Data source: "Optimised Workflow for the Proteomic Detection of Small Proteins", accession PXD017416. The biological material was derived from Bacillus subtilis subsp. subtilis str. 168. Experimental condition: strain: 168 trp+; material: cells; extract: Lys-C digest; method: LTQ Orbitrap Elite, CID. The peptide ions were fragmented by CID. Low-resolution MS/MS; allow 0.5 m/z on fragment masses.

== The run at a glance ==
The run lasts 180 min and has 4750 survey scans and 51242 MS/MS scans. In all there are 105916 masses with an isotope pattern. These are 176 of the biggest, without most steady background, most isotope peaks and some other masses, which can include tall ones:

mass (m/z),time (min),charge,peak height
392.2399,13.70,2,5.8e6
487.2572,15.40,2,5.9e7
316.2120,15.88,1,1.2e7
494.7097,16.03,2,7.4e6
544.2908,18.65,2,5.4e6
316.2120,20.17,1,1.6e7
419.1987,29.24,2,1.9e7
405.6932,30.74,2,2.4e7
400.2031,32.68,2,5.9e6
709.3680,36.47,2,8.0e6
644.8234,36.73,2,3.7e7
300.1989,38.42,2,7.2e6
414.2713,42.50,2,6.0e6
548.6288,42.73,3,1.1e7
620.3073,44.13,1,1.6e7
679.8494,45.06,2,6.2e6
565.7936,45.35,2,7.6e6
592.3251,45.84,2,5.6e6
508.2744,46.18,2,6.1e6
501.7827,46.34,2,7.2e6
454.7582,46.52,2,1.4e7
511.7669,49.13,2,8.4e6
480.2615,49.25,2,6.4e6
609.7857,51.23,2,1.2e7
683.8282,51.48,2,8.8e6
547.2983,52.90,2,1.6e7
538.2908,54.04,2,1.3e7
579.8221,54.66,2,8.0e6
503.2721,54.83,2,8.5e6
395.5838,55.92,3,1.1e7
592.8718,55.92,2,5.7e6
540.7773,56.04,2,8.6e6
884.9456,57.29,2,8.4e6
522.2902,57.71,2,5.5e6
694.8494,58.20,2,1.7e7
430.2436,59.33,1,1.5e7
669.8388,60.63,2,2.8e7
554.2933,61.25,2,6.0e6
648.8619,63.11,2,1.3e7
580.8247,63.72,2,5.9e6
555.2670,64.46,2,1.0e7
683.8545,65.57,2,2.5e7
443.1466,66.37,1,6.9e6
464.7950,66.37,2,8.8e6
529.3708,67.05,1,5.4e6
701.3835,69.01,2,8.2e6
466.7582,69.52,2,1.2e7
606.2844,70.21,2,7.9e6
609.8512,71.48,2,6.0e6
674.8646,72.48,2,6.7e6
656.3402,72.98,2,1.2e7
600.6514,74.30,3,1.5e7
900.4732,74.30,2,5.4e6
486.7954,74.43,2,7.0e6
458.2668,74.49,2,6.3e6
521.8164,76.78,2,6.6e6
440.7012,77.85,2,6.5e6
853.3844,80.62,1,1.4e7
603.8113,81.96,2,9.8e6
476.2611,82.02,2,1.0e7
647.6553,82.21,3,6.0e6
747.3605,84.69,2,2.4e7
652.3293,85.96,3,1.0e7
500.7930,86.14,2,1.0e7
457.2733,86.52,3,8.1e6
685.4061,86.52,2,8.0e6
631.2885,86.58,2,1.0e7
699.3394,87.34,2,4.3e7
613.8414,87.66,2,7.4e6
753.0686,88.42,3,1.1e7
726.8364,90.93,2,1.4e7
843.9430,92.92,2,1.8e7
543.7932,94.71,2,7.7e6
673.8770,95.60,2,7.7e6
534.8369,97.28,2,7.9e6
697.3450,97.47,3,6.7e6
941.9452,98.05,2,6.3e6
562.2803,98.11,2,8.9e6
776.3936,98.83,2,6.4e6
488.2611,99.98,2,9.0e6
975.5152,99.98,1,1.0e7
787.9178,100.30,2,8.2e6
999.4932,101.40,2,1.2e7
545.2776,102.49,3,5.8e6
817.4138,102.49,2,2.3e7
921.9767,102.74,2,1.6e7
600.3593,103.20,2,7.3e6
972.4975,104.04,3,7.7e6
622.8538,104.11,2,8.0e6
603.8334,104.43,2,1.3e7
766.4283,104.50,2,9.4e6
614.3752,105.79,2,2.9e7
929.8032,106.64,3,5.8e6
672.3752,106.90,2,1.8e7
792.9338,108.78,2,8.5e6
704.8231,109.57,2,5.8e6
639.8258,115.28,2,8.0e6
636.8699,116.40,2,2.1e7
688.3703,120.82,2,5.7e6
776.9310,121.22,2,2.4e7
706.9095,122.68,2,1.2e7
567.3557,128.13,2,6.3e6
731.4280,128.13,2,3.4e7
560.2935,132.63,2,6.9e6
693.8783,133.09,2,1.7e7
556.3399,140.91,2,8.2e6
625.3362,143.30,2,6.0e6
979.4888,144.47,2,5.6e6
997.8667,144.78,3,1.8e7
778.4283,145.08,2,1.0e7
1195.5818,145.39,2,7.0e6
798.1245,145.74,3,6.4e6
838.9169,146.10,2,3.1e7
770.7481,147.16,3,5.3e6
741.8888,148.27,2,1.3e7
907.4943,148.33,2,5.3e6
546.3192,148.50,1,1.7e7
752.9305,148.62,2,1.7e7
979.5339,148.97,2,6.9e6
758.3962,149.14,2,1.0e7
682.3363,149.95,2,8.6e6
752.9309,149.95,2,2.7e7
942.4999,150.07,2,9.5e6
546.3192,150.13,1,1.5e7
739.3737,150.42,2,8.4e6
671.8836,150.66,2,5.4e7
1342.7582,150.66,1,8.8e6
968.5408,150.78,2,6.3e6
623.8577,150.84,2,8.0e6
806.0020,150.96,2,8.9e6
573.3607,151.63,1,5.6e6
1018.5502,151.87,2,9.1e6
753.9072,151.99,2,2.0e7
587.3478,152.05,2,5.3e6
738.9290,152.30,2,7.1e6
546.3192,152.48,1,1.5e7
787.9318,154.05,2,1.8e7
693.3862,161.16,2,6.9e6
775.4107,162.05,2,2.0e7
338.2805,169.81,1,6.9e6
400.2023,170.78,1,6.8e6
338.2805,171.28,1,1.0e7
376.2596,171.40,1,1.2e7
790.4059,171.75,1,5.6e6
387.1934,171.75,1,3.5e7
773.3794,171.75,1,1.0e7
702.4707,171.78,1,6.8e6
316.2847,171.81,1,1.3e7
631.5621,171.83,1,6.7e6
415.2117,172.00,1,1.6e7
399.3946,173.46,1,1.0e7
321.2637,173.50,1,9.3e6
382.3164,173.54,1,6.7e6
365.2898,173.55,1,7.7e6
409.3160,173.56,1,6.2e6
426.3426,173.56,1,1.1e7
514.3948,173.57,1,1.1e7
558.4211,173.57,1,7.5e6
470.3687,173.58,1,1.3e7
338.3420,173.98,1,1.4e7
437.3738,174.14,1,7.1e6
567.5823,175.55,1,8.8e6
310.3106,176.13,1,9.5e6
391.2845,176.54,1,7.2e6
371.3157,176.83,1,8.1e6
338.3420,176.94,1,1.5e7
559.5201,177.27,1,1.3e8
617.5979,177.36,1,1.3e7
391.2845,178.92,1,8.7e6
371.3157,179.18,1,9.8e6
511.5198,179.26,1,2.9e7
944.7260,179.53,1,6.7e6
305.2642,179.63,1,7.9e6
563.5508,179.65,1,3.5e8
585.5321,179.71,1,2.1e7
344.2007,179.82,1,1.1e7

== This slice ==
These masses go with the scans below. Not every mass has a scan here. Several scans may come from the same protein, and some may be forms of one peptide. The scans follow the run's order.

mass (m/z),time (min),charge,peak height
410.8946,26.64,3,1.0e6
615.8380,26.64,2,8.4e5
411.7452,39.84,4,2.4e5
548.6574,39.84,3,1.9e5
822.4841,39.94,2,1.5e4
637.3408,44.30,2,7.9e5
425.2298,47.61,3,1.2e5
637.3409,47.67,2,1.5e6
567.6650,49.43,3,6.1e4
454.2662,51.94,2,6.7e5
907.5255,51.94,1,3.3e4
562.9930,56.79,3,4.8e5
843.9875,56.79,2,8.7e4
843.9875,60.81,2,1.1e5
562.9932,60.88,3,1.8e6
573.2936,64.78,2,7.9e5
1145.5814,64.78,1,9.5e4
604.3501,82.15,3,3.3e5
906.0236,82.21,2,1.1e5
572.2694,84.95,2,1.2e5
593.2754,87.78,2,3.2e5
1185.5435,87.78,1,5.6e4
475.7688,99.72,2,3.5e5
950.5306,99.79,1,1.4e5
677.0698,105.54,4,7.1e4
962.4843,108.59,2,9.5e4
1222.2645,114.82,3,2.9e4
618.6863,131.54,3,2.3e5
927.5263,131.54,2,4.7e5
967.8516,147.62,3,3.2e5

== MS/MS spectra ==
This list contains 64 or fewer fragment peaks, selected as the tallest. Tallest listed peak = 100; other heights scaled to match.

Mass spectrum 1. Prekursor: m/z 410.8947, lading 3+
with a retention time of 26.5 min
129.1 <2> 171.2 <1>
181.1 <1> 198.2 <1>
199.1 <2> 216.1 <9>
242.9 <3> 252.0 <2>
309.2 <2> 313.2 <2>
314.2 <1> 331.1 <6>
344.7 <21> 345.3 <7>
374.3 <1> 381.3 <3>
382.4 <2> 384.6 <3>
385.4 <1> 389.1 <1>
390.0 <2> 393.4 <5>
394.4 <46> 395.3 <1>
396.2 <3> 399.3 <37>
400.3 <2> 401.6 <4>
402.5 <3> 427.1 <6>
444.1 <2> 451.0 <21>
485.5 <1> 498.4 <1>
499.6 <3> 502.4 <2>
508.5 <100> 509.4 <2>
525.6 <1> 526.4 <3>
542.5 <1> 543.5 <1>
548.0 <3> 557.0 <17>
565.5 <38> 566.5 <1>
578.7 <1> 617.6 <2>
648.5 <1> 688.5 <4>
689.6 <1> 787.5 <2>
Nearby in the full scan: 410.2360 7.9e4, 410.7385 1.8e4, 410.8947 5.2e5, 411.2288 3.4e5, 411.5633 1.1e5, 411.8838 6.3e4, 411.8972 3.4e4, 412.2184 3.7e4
Sequence: TNDLVADQVKK 99%
Fragment ions: 199.1 is b2-NH3, 216.1 is b2, 309.2 is y5++, 331.1 is b3, 344.7 is y6++, 394.4 is y7++, 427.1 is b4-NH3, 451.0 is y8++, 502.4 is y4, 508.5 is y9++, 565.5 is y10++, 617.6 is y5, 688.5 is y6, 689.6 is y6 13C

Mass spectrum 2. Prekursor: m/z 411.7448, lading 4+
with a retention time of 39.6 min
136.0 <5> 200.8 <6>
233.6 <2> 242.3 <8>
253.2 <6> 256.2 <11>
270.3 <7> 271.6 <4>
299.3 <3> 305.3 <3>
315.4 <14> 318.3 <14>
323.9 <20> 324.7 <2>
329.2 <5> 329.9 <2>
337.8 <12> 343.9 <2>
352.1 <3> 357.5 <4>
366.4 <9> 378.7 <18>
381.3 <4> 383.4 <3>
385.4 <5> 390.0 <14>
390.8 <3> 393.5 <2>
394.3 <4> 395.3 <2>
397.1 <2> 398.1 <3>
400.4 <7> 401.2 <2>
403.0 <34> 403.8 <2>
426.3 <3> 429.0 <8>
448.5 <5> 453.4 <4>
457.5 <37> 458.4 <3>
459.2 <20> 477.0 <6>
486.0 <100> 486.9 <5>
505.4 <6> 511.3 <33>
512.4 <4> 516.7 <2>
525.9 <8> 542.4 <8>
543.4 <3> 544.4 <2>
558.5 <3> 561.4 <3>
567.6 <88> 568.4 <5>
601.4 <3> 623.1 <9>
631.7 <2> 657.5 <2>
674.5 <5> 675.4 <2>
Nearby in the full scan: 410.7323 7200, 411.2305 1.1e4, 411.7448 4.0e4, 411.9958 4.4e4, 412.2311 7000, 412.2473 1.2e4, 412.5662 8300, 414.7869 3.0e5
Sequence: LRIQYGGSVKPANIK 99%
Fragment ions: 256.2 is b4++, 270.3 is b2, 337.8 is b5++, 366.4 is b6++ or b3-NH3, 378.7 is y11+++, 383.4 is b3, 429.0 is y8++, 457.5 is y9++, 459.2 is y13+++, 486.0 is y10++, 511.3 is b4 or y14+++, 542.4 is y5, 543.4 is y5 13C, 567.6 is y11++, 674.5 is b5, 675.4 is b5 13C

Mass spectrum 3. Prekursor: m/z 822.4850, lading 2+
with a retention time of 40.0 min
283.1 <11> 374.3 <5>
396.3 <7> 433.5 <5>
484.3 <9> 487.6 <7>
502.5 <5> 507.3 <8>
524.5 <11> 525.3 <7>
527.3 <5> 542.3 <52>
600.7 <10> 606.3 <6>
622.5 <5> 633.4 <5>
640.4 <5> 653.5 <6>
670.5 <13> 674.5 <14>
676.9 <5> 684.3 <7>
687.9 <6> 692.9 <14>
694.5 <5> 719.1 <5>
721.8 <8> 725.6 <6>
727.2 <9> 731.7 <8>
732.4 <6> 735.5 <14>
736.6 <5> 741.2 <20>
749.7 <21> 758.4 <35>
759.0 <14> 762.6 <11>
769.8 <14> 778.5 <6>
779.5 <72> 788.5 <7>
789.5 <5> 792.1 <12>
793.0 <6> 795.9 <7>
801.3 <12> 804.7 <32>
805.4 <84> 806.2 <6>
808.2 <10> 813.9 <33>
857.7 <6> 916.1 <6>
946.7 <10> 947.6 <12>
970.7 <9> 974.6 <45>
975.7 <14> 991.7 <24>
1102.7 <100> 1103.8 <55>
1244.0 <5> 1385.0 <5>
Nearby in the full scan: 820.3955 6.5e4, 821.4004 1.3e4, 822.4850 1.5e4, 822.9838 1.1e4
Sequence: LRIQYGGSVKPANIK 99%
Fragment ions: 374.3 is y3, 524.5 is y5-H2O, 542.3 is y5, 600.7 is b11++, 653.5 is y6-NH3, 670.5 is y6, 674.5 is b5, 687.9 is y13++, 692.9 is b13++, 749.7 is b14++, 788.5 is b7, 813.9 is parent-H2O++, 857.7 is b8-H2O, 970.7 is y10, 974.6 is b9, 975.7 is b9 13C, 1102.7 is b10, 1103.8 is b10 13C

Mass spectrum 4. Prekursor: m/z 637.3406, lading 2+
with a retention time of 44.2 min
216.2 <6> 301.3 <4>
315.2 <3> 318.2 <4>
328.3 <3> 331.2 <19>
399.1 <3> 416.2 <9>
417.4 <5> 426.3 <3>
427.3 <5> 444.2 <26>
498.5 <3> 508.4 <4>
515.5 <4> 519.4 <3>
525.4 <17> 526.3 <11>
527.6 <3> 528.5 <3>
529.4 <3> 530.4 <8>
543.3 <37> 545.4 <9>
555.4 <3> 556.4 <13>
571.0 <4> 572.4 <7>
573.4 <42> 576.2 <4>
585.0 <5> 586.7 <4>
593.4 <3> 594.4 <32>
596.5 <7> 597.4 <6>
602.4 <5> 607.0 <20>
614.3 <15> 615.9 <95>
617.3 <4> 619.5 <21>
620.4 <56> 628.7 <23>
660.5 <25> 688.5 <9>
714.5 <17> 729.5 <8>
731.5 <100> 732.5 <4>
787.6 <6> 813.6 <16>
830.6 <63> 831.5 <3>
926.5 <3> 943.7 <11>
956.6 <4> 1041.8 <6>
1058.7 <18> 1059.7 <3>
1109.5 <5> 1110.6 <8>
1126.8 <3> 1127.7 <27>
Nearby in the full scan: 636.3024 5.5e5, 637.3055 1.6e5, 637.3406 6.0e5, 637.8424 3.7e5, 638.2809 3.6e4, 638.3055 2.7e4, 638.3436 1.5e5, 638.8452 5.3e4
Against scan 1, the neutral mass is about 43.00 Da heavier. The peaks in common include scan 1's b2 and b3. Moved by the same mass: that scan's y4 to 545.4, y5 to 660.5, y6 to 731.5.
Sequence: TNDLVADQVK[Carbamyl]K 90%
Fragment ions: 216.2 is b2, 301.3 is y2-NH3, 318.2 is y2, 331.2 is b3, 416.2 is a4 or y7++, 417.4 is y3, 426.3 is b4-H2O, 427.3 is b4-NH3, 444.2 is b4, 525.4 is b5-H2O, 528.5 is y4-NH3, 543.3 is b5, 545.4 is y4, 596.5 is b6-H2O, 614.3 is b6, 628.7 is parent-H2O++, 660.5 is y5, 714.5 is y6-NH3, 729.5 is b7, 731.5 is y6, 732.5 is y6 13C, 813.6 is y7-NH3, 830.6 is y7, 831.5 is y7 13C, 926.5 is y8-NH3, 943.7 is y8, 956.6 is b9, 1058.7 is y9, 1059.7 is y9 13C, 1110.6 is b10-NH3, 1127.7 is b10

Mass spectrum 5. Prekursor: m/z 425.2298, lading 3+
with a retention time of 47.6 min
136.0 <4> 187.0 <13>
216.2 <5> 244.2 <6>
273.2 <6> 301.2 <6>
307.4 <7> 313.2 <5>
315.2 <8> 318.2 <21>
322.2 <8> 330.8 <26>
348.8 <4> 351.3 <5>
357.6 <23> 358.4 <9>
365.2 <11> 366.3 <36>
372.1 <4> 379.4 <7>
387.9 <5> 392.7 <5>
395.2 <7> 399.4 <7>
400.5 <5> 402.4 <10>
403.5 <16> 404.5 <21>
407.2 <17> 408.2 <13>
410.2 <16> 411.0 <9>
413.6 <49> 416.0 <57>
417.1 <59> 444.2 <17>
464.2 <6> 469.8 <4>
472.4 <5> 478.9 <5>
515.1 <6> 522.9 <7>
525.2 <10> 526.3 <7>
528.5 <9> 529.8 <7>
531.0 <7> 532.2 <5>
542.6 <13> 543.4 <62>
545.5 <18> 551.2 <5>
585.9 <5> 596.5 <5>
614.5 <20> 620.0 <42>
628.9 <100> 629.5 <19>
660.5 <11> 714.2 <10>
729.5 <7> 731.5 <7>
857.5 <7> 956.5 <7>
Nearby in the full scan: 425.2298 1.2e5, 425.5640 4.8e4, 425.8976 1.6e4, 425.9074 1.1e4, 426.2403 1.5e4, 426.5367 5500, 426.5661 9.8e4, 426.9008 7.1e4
Same neutral mass as scan 4, at another charge, but 3 min later. The peaks in common include scan 4's b6, b7, b9, y2, y3, y4, y5 and y6.
Sequence: TNDLVADQVK[Carbamyl]K 85%; something unlisted 15%
Fragment ions: 216.2 is b2, 273.2 is y4++, 301.2 is y2-NH3, 313.2 is b3-H2O, 318.2 is y2, 330.8 is y5++, 365.2 is b7++, 366.3 is y6++, 416.0 is y7++, 417.1 is y3, 444.2 is b4, 472.4 is y8++, 478.9 is b9++, 525.2 is b5-H2O, 529.8 is y9++, 543.4 is b5, 545.5 is y4, 614.5 is b6, 660.5 is y5, 729.5 is b7, 731.5 is y6, 857.5 is b8, 956.5 is b9

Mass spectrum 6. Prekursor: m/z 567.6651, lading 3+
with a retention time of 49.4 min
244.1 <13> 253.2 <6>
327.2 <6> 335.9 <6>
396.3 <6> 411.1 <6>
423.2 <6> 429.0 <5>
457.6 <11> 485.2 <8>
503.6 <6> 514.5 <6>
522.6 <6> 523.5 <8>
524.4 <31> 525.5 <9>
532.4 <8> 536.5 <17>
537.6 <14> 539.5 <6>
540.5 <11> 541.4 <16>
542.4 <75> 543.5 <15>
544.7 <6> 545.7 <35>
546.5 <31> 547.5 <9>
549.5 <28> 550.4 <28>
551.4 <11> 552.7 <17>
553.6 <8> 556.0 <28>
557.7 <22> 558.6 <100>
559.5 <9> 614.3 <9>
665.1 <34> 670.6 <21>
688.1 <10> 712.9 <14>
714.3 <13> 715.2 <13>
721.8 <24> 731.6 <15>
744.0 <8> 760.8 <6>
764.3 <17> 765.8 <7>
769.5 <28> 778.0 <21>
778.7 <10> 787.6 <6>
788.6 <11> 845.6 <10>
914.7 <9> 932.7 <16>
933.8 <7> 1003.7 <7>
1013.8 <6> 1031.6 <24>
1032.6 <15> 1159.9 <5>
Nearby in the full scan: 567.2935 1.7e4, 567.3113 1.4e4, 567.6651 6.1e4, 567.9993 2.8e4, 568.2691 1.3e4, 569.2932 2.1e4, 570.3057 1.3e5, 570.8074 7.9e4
Relative to scan 3, the neutral mass is about 57.02 Da heavier. The peaks in common include that scan's y5, y6 and y13++. Moved by the same mass, divided by the ion's charge: scan 3's b5 to 731.6, b7 to 845.6, b9 to 1031.6, b10 to 1159.9, b13++ to 721.8.
Sequence: [Carbamidomethyl]-LRIQYGGSVKPANIK 85%; something unlisted 15%
Fragment ions: 327.2 is b2, 335.9 is y6++, 429.0 is y8++, 457.6 is y9++, 524.4 is y5-H2O, 525.5 is y5-H2O 13C, 540.5 is a4, 542.4 is y5, 543.5 is y5 13C, 558.6 is y11-H2O++, 670.6 is y6, 688.1 is y13++, 721.8 is b13++, 731.6 is b5, 778.0 is b14++, 788.6 is b6, 845.6 is b7, 932.7 is b8, 933.8 is b8 13C, 1031.6 is b9, 1032.6 is b9 13C, 1159.9 is b10

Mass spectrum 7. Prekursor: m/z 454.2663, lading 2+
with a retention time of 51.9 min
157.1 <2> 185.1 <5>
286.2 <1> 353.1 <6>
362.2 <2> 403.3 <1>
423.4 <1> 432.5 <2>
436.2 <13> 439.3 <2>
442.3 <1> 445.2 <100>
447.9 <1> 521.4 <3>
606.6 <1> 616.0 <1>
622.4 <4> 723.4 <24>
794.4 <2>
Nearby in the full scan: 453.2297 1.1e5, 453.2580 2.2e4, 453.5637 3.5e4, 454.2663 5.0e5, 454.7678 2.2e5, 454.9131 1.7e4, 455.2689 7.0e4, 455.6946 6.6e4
Sequence: LATTGGFLK 99%
Fragment ions: 157.1 is a2, 185.1 is b2, 286.2 is b3, 353.1 is y7-H2O++, 445.2 is parent-H2O++, 521.4 is y5, 622.4 is y6, 723.4 is y7, 794.4 is y8

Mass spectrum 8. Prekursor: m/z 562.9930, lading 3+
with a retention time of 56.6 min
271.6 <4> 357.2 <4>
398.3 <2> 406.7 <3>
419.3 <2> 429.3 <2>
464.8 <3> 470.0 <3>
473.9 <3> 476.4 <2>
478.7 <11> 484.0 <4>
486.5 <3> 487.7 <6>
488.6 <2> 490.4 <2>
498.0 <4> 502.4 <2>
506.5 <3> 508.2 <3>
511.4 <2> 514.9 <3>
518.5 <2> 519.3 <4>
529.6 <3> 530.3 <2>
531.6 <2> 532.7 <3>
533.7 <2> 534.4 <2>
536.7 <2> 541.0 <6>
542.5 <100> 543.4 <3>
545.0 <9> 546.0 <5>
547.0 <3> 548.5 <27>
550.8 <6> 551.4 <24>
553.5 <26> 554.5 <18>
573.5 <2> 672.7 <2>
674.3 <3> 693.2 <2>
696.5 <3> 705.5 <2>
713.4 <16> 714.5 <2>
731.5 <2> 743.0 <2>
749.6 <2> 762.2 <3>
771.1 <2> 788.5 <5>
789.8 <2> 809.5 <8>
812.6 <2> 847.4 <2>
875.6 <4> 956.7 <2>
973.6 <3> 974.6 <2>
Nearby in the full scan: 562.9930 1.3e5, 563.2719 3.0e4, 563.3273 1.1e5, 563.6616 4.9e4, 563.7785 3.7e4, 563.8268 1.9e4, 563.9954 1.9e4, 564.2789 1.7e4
Sequence: unknown

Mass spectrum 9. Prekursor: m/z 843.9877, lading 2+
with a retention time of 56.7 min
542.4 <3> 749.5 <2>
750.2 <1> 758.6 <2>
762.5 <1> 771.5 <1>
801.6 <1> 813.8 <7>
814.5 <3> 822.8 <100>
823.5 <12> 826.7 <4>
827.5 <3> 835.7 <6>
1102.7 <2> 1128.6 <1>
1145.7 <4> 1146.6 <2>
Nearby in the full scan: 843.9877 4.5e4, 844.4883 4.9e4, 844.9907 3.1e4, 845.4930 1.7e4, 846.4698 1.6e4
Sequence: [Carbamyl]-LRIQYGGSVKPANIK 20%; LRIQYGGSVK[Carbamyl]PANIK 15%; something unlisted 65%
Positional isomers that this scan does not fully resolve.
Fragment ions, assuming the first: 542.4 is y5, 814.5 is b7-NH3, 1128.6 is b10-NH3, 1145.7 is b10, 1146.6 is b10 13C

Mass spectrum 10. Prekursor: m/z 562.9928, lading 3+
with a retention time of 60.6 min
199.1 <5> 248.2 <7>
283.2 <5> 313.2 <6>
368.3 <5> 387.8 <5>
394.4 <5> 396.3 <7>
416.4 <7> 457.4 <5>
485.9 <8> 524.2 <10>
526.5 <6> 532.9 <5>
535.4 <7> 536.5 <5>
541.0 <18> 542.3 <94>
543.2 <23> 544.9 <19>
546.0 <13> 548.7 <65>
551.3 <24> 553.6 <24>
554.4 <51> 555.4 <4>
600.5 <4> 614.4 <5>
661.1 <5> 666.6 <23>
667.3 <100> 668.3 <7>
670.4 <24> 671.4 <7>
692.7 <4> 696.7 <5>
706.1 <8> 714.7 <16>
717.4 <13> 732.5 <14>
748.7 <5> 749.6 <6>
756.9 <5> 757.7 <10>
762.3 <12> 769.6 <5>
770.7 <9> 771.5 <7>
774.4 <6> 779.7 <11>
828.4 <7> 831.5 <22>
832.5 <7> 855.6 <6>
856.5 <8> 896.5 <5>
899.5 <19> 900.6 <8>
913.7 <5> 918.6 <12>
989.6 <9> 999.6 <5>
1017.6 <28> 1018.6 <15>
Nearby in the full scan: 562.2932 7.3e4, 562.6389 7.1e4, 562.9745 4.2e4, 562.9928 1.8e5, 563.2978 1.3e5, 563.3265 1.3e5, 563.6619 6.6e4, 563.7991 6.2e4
Relative to scan 6, this peptide measures about 14.02 Da lighter. Recurring here: scan 6's y5, y6 and y9++. Moved by the same mass: scan 6's b2 to 313.2, b5 to 717.4, b6 to 774.4, b7 to 831.5, b8 to 918.6.
Sequence: [Carbamyl]-LRIQYGGSVKPANIK 85%; something unlisted 15%
Fragment ions: 313.2 is b2, 387.8 is b6++, 416.4 is b7++, 457.4 is y9++, 485.9 is y10++, 524.2 is y5-H2O, 542.3 is y5, 543.2 is y5 13C, 554.4 is b4, 555.4 is b4 13C, 670.4 is y6, 671.4 is y6 13C, 714.7 is b13++, 717.4 is b5, 769.6 is y7, 774.4 is b6, 831.5 is b7, 832.5 is b7 13C, 856.5 is y8, 896.5 is y9-NH3, 913.7 is y9, 918.6 is b8, 999.6 is b9-H2O, 1017.6 is b9, 1018.6 is b9 13C

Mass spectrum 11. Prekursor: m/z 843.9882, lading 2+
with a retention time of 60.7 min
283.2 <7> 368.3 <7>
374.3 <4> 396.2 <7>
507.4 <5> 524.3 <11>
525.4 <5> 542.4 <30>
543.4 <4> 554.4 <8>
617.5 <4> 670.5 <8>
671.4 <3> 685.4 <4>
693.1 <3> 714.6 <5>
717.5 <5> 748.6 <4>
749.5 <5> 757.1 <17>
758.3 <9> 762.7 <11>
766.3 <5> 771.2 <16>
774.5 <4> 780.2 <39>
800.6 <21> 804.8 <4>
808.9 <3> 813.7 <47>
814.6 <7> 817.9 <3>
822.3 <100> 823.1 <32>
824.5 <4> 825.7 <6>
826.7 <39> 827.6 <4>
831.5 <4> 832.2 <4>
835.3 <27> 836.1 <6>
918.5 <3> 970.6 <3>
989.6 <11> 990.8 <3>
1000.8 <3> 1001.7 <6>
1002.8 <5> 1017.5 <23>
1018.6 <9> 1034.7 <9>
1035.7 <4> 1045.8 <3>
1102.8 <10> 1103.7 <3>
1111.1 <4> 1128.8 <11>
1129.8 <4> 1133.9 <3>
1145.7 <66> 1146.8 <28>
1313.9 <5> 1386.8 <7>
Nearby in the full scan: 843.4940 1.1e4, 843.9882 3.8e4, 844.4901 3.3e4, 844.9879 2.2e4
The same neutral mass as scan 10, at another charge and at about the same time. The peaks in common include scan 10's b4, b5, b6, b7, b8, b9, y5 and y6.
Sequence: [Carbamyl]-LRIQYGGSVKPANIK 70%; something unlisted 30%
Fragment ions: 374.3 is y3, 524.3 is y5-H2O, 542.4 is y5, 543.4 is y5 13C, 554.4 is b4, 670.5 is y6, 671.4 is y6 13C, 717.5 is b5, 757.1 is y14-H2O++, 771.2 is b14++, 774.5 is b6, 831.5 is b7, 835.3 is parent-H2O++, 918.5 is b8, 970.6 is y10, 989.6 is a9, 1017.5 is b9, 1018.6 is b9 13C, 1145.7 is b10, 1146.8 is b10 13C, 1313.9 is b12

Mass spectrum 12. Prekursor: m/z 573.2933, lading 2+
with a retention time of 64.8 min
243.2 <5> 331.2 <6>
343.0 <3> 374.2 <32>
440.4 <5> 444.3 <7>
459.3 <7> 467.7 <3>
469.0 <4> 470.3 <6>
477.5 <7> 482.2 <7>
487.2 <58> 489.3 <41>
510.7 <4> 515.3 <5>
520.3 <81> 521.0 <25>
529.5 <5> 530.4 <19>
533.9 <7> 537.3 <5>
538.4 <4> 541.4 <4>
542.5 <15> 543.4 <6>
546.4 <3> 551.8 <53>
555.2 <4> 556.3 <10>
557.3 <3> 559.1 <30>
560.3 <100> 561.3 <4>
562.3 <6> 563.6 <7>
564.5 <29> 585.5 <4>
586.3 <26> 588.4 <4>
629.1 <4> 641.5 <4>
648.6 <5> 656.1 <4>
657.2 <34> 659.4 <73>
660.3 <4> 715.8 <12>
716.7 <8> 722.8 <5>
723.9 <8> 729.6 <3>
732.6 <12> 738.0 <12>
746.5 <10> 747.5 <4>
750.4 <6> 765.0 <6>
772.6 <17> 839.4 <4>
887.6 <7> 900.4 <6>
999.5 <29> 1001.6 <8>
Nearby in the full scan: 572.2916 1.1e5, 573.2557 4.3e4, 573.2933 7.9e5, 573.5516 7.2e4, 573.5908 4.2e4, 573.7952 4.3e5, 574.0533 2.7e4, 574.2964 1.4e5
Sequence: [Carbamyl]-TNDLVADQVK 90%
Fragment ions: 374.2 is y3 or b3, 459.3 is a4, 470.3 is b4-NH3, 487.2 is b4, 489.3 is y4, 560.3 is y5, 561.3 is y5 13C, 564.5 is parent-H2O++, 586.3 is b5, 641.5 is y6-H2O, 657.2 is b6, 659.4 is y6, 660.3 is y6 13C, 772.6 is y7, 887.6 is y8, 900.4 is b8, 999.5 is b9, 1001.6 is y9

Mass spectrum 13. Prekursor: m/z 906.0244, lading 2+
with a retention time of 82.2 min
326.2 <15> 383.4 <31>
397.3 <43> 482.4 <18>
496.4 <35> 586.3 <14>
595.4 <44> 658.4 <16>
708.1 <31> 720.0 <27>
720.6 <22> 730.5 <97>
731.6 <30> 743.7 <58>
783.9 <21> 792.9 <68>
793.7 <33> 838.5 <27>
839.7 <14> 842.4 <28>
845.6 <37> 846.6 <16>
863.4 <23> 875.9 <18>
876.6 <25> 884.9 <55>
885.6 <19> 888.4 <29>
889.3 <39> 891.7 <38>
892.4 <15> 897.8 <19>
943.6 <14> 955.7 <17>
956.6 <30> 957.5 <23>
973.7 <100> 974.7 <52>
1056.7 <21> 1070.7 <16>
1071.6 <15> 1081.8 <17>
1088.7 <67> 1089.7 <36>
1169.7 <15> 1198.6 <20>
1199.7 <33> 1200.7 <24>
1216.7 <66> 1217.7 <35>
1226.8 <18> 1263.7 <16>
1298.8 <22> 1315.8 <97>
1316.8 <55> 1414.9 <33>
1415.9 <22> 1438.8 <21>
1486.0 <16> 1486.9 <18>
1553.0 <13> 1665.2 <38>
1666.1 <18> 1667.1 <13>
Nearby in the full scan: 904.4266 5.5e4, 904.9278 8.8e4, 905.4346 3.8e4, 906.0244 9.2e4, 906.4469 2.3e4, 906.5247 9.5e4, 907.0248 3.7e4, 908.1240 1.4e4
Sequence: LIVAVVQDQDSNRLLK 99%
Fragment ions: 326.2 is b3, 397.3 is b4, 496.4 is b5, 595.4 is b6, 658.4 is y11++, 708.1 is y12++, 720.0 is b13++, 730.5 is y6, 731.6 is y6 13C, 743.7 is y13++, 792.9 is y14++, 838.5 is b8, 839.7 is b8 13C, 845.6 is y7, 846.6 is y7 13C, 955.7 is y8-H2O, 973.7 is y8, 974.7 is y8 13C, 1070.7 is y9-H2O, 1081.8 is b10, 1088.7 is y9, 1089.7 is y9 13C, 1198.6 is y10-H2O, 1216.7 is y10, 1217.7 is y10 13C, 1298.8 is y11-NH3, 1315.8 is y11, 1316.8 is y11 13C, 1414.9 is y12, 1415.9 is y12 13C, 1438.8 is b13, 1486.0 is y13, 1486.9 is y13 13C, 1665.2 is b15, 1666.1 is b15 13C

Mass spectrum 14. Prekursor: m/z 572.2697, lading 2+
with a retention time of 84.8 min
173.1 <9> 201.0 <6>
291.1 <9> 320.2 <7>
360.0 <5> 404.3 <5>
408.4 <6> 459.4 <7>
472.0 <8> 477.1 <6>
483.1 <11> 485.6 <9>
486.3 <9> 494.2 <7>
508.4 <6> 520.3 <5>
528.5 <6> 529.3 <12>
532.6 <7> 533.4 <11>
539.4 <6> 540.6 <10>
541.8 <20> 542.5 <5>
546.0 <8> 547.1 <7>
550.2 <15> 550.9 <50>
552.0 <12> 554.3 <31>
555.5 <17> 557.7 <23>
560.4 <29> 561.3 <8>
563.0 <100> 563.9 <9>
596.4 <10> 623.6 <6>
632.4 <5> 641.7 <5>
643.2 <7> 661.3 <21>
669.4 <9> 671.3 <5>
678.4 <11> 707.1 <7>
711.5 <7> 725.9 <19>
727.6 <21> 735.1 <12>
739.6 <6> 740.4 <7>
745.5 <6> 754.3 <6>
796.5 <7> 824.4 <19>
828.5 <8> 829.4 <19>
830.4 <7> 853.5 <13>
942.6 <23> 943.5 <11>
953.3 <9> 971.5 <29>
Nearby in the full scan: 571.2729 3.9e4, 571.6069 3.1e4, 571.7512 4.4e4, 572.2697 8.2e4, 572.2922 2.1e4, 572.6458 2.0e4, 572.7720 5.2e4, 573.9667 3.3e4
Sequence: [Carbamyl]-EFYQEIGSK 90%
Fragment ions: 173.1 is b1, 291.1 is y3, 320.2 is b2, 404.3 is y4, 483.1 is b3, 486.3 is y8++, 533.4 is y5, 563.0 is parent-H2O++, 643.2 is y6-H2O, 661.3 is y6, 740.4 is b5, 824.4 is y7, 853.5 is b6, 971.5 is y8

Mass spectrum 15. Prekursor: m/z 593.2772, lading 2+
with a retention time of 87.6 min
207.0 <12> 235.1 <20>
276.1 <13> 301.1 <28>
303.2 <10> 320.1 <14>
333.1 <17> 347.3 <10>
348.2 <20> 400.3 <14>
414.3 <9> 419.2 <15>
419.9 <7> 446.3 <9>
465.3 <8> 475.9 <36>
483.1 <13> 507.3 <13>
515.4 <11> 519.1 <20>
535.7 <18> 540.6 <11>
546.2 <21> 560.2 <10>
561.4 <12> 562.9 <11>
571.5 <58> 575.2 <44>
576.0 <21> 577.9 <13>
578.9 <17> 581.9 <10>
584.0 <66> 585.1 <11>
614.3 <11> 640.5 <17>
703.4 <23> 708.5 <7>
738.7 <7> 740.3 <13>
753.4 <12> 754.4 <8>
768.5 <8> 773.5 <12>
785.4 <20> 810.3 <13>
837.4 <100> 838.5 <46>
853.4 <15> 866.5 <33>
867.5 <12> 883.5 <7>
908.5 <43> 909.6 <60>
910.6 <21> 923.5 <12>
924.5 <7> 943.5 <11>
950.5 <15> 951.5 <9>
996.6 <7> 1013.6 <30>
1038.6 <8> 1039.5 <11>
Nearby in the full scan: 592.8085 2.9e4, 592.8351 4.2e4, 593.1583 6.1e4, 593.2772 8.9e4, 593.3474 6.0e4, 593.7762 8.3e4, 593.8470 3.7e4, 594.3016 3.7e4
Sequence: [Carbamyl]-EFYQEIGEK 85%; something unlisted 15%
Fragment ions: 276.1 is y2, 320.1 is b2, 333.1 is y3, 446.3 is y4, 465.3 is b3-H2O, 483.1 is b3, 507.3 is y8++, 575.2 is y5, 584.0 is parent-H2O++, 703.4 is y6, 740.3 is b5, 853.4 is b6, 866.5 is y7, 867.5 is y7 13C, 996.6 is y8-NH3, 1013.6 is y8, 1039.5 is b8

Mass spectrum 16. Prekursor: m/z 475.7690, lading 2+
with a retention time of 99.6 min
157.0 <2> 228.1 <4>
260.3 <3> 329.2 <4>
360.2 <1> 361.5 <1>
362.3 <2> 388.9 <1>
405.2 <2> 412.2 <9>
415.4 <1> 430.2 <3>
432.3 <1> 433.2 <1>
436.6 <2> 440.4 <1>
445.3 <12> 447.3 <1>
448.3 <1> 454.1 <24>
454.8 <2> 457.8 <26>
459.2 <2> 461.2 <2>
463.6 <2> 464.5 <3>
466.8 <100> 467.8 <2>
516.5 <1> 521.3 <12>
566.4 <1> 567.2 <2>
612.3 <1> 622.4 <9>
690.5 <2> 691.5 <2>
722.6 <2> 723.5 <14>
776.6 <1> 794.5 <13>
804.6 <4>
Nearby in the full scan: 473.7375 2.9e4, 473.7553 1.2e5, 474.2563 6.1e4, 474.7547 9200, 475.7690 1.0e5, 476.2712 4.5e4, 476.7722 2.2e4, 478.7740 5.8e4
Compared with scan 7, this peptide measures about 43.01 Da heavier. Recurring here: that scan's y5, y6, y7 and y8. Shifted by that mass: scan 7's b2 to 228.1, b3 to 329.2.
Sequence: [Carbamyl]-LATTGGFLK 85%; something unlisted 15%
Fragment ions: 157.0 is b1, 228.1 is b2, 260.3 is y2, 329.2 is b3, 412.2 is b4-H2O, 430.2 is b4, 464.5 is y4, 466.8 is parent-H2O++, 521.3 is y5, 622.4 is y6, 723.5 is y7, 794.5 is y8, 804.6 is b8

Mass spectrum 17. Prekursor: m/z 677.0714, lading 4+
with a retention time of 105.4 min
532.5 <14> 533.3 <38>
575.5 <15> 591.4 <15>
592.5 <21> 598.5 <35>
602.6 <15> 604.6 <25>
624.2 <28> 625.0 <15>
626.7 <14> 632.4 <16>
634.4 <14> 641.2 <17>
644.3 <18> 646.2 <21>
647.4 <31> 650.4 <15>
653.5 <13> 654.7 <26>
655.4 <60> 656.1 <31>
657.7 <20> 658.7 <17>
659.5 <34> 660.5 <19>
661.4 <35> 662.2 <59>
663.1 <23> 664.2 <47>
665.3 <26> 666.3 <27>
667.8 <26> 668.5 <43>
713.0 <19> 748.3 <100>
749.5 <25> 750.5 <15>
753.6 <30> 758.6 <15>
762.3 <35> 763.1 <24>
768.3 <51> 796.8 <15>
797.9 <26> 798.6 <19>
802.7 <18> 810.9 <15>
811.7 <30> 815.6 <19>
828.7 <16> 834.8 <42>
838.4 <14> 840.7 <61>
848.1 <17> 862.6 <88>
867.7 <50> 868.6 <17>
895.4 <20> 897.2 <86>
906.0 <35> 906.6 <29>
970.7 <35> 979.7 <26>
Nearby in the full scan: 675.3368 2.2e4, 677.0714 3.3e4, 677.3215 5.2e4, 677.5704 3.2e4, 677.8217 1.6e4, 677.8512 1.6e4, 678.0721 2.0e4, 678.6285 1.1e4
Sequence: not identified

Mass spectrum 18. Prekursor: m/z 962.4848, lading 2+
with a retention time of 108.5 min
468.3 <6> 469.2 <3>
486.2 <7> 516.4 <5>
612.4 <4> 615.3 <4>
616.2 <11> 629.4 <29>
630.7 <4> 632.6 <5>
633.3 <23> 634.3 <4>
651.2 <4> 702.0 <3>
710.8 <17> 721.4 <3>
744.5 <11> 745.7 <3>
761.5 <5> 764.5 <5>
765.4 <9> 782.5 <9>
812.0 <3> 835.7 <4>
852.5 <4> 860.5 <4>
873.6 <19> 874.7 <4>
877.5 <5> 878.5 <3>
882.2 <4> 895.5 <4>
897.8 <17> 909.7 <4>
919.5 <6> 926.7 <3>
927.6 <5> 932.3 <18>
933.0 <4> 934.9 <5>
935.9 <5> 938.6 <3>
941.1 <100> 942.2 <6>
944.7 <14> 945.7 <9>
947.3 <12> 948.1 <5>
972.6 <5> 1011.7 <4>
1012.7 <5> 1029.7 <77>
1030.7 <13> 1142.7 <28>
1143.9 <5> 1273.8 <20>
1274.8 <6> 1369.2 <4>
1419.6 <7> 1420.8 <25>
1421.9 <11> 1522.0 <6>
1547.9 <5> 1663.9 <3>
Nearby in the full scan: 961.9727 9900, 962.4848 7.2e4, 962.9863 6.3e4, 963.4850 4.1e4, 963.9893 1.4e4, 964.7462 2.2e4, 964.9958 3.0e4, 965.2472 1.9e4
Sequence: [Carbamyl]-SGNTTFMIGVEDIRVNK 70%; something unlisted 30%
Fragment ions: 486.2 is b5-H2O, 516.4 is y4, 612.4 is y5-NH3, 629.4 is y5, 633.3 is b6-H2O, 651.2 is b6, 710.8 is y12++, 744.5 is y6, 761.5 is y13++, 765.4 is b7-NH3, 782.5 is b7, 812.0 is y14++, 873.6 is y7, 874.7 is y7 13C, 877.5 is b8-H2O, 895.5 is b8, 897.8 is y16++, 972.6 is y8, 1011.7 is y9-H2O, 1012.7 is y9-NH3, 1029.7 is y9, 1030.7 is y9 13C, 1142.7 is y10, 1143.9 is y10 13C, 1273.8 is y11, 1274.8 is y11 13C, 1420.8 is y12, 1421.9 is y12 13C, 1522.0 is y13, 1547.9 is b14-NH3, 1663.9 is b15

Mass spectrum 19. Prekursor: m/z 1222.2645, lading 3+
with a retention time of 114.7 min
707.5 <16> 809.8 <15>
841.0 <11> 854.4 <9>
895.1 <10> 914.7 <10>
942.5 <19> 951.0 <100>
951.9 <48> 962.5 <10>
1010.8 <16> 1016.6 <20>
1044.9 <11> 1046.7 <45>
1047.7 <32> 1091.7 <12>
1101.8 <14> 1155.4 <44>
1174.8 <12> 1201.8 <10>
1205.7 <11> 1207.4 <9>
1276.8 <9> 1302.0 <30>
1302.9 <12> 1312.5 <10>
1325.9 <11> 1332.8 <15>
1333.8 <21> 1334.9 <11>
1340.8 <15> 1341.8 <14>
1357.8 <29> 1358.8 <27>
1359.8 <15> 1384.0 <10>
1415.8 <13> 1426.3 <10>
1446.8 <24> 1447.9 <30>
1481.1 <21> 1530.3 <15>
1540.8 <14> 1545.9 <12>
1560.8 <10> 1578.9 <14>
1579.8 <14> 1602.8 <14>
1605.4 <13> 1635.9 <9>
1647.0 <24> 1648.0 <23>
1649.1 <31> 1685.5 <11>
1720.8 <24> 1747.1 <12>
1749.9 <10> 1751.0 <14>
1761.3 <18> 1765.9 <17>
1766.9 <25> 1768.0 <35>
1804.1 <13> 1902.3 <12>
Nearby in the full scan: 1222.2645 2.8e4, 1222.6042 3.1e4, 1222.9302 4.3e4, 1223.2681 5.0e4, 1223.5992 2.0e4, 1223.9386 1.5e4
Sequence: no confident match

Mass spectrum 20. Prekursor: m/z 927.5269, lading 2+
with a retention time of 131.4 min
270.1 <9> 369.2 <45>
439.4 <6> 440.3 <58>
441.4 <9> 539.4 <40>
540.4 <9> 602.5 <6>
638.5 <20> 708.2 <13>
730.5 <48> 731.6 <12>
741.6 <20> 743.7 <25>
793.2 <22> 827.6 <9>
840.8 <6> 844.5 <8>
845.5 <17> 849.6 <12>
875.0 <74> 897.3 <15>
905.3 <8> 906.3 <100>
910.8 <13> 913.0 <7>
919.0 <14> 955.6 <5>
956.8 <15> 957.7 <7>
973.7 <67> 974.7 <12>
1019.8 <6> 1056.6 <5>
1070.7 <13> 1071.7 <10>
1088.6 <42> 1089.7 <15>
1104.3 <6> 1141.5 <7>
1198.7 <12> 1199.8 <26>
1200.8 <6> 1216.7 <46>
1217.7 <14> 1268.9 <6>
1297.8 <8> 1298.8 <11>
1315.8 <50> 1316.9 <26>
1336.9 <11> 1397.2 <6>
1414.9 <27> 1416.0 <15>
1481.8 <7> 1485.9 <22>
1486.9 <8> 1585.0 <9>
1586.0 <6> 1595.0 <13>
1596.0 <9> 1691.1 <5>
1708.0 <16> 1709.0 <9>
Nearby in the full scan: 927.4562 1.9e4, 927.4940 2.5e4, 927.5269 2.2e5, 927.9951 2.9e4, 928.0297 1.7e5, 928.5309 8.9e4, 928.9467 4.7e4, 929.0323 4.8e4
Compared with scan 13, this peptide measures about 43.00 Da heavier. The peaks in common include that scan's y9, y10, y11, y12, y12++, y13, y13++ and y14++. Moved by the same mass: that scan's b3 to 369.2, b4 to 440.3, b5 to 539.4, b6 to 638.5, b13 to 1481.8.
Sequence: [Carbamyl]-LIVAVVQDQDSNRLLK 90%
Fragment ions: 270.1 is b2, 369.2 is b3, 440.3 is b4, 441.4 is b4 13C, 539.4 is b5, 540.4 is b5 13C, 638.5 is b6, 708.2 is y12++, 730.5 is y6, 731.6 is y6 13C, 741.6 is b13++, 743.7 is y13++, 793.2 is y14++, 827.6 is y7-H2O, 840.8 is y15-H2O++, 845.5 is y7, 849.6 is y15++, 955.6 is y8-H2O, 973.7 is y8, 974.7 is y8 13C, 1070.7 is y9-H2O, 1088.6 is y9, 1089.7 is y9 13C, 1198.7 is y10-H2O, 1216.7 is y10, 1217.7 is y10 13C, 1298.8 is y11-NH3, 1315.8 is y11, 1316.9 is y11 13C, 1414.9 is y12, 1416.0 is y12 13C, 1481.8 is b13, 1485.9 is y13, 1486.9 is y13 13C, 1585.0 is y14, 1586.0 is y14 13C, 1595.0 is b14, 1596.0 is b14 13C, 1691.1 is b15-NH3, 1708.0 is b15, 1709.0 is b15 13C

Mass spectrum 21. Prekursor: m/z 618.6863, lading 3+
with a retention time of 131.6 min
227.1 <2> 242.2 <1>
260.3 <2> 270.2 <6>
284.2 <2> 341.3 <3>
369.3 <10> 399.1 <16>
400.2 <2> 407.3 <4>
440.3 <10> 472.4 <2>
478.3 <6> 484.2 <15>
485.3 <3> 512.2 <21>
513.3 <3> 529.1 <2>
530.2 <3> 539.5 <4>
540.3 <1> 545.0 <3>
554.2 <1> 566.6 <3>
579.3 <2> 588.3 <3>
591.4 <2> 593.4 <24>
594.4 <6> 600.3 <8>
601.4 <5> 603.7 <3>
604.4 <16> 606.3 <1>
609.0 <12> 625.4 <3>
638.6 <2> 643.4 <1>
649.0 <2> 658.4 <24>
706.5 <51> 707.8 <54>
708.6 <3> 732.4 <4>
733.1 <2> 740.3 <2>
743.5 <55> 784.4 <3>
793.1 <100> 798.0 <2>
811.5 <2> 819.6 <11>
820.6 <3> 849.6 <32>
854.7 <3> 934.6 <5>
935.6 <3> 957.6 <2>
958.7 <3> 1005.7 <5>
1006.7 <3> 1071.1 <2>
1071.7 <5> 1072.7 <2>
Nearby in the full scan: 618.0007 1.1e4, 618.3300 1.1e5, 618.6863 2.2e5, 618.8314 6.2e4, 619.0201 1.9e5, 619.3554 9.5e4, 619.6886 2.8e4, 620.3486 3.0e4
Same neutral mass as scan 20, at another charge and at about the same time. The peaks in common include scan 20's b2, b3, b4, b5, y12++, y13++, y14++ and y15++.
Sequence: [Carbamyl]-LIVAVVQDQDSNRLLK 85%; something unlisted 15%
Fragment ions: 270.2 is b2, 341.3 is a3, 369.3 is b3, 440.3 is b4, 539.5 is b5, 540.3 is b5 13C, 545.0 is y9++, 609.0 is y10++, 625.4 is y5-H2O, 658.4 is y11++, 707.8 is y12++, 743.5 is y13++, 793.1 is y14++, 849.6 is y15++, 854.7 is b15++

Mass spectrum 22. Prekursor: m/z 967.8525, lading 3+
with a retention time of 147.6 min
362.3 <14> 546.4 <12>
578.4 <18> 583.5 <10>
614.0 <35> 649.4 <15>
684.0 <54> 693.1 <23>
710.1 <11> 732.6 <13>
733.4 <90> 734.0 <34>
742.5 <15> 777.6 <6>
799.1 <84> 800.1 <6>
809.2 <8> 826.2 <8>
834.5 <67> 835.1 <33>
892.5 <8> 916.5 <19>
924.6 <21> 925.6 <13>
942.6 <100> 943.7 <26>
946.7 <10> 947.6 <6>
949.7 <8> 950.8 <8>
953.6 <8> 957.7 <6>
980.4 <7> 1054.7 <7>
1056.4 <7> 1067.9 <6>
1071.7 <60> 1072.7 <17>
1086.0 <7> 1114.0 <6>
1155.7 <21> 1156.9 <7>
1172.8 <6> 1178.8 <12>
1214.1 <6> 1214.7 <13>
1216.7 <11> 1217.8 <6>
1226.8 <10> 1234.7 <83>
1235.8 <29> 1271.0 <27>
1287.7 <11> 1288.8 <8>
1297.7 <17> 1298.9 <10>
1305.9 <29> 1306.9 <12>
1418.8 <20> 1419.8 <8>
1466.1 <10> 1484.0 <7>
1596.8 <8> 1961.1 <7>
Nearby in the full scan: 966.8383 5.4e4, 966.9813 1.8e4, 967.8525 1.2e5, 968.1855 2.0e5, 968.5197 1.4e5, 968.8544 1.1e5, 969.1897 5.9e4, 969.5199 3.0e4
Sequence: [Carbamyl]-KGLAGLSEEQVAASVIAYEPIWAIGTGK 30%; K[Carbamyl]GLAGLSEEQVAASVIAYEPIWAIGTGK 5%; something unlisted 65%
Positional isomers that this scan does not fully resolve.
Fragment ions, assuming the first: 362.3 is y4, 546.4 is y6, 578.4 is b11++, 583.5 is b6, 614.0 is b12++, 649.4 is b13++, 684.0 is b14-H2O++, 693.1 is b14++, 710.1 is y13++, 732.6 is y7, 733.4 is b15-H2O++, 742.5 is b15++, 799.1 is b16++, 834.5 is b17++, 924.6 is y9-H2O, 942.6 is y9, 943.7 is y9 13C, 980.4 is b19++, 1054.7 is y10-NH3, 1071.7 is y10, 1072.7 is y10 13C, 1155.7 is b11, 1156.9 is b11 13C, 1178.8 is b22++, 1214.1 is b23++, 1216.7 is y23++ or y11-H2O, 1226.8 is b12, 1234.7 is y11, 1235.8 is y11 13C, 1271.0 is b24++, 1287.7 is y12-H2O, 1288.8 is y12-H2O 13C, 1297.7 is b13, 1305.9 is y12, 1306.9 is y12 13C, 1418.8 is y13, 1419.8 is y13 13C, 1484.0 is b15, 1596.8 is b16

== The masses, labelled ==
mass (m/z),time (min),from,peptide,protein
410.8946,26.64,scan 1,TNDLVADQVKK,tpiA
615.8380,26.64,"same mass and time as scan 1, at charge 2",TNDLVADQVKK,tpiA
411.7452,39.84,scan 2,LRIQYGGSVKPANIK,tpiA
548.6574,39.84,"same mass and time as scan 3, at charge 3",LRIQYGGSVKPANIK,tpiA
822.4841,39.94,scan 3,LRIQYGGSVKPANIK,tpiA
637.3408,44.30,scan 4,TNDLVADQVK[Carbamyl]K,tpiA
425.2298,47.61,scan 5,TNDLVADQVK[Carbamyl]K,tpiA
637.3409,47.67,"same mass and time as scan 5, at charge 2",TNDLVADQVK[Carbamyl]K,tpiA
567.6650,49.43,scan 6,[Carbamidomethyl]-LRIQYGGSVKPANIK,tpiA
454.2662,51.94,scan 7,LATTGGFLK,darA
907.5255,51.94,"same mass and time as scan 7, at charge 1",LATTGGFLK,darA
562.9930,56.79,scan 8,no label,-
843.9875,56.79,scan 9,[Carbamyl]-LRIQYGGSVKPANIK (only a guess),"tpiA, if the peptide is right"
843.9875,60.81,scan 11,[Carbamyl]-LRIQYGGSVKPANIK (uncertain),"tpiA, if the peptide is right"
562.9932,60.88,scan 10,[Carbamyl]-LRIQYGGSVKPANIK,tpiA
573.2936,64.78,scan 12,[Carbamyl]-TNDLVADQVK,tpiA
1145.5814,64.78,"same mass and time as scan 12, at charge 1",[Carbamyl]-TNDLVADQVK,tpiA
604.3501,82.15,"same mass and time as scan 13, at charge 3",LIVAVVQDQDSNRLLK,darA
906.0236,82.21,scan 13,LIVAVVQDQDSNRLLK,darA
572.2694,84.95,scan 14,[Carbamyl]-EFYQEIGSK,gsiB
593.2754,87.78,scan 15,[Carbamyl]-EFYQEIGEK,gsiB
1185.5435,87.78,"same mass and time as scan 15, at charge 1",[Carbamyl]-EFYQEIGEK,gsiB
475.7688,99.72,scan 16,[Carbamyl]-LATTGGFLK,darA
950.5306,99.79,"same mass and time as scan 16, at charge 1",[Carbamyl]-LATTGGFLK,darA
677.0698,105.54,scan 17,no label,-
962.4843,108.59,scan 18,[Carbamyl]-SGNTTFMIGVEDIRVNK (uncertain),"darA, if the peptide is right"
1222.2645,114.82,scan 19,no label,-
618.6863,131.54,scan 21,[Carbamyl]-LIVAVVQDQDSNRLLK,darA
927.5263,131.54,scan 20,[Carbamyl]-LIVAVVQDQDSNRLLK,darA
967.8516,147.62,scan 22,[Carbamyl]-KGLAGLSEEQVAASVIAYEPIWAIGTGK (only a guess),"tpiA, if the peptide is right"

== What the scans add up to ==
- Scans 1, 2, 3, 4, 5, 6, 10 and 12: 3 peptides of Triosephosphate isomerase (tpiA, P27876). These scans cover residues 139-149 and 206-220 of its 253 residues. Scans 9, 11 and 22 may belong here too.
- Scans 7, 13, 16, 20 and 21: 2 peptides of Cyclic di-AMP receptor A (darA, P37538). These scans cover residues 3-18 and 30-38 of its 109 residues. Scan 18 may belong here too.
- Scans 14 and 15: 2 peptides of Glucose starvation-inducible protein B (gsiB, P26907). These scans cover residues 47-55 and 107-115 of its 123 residues.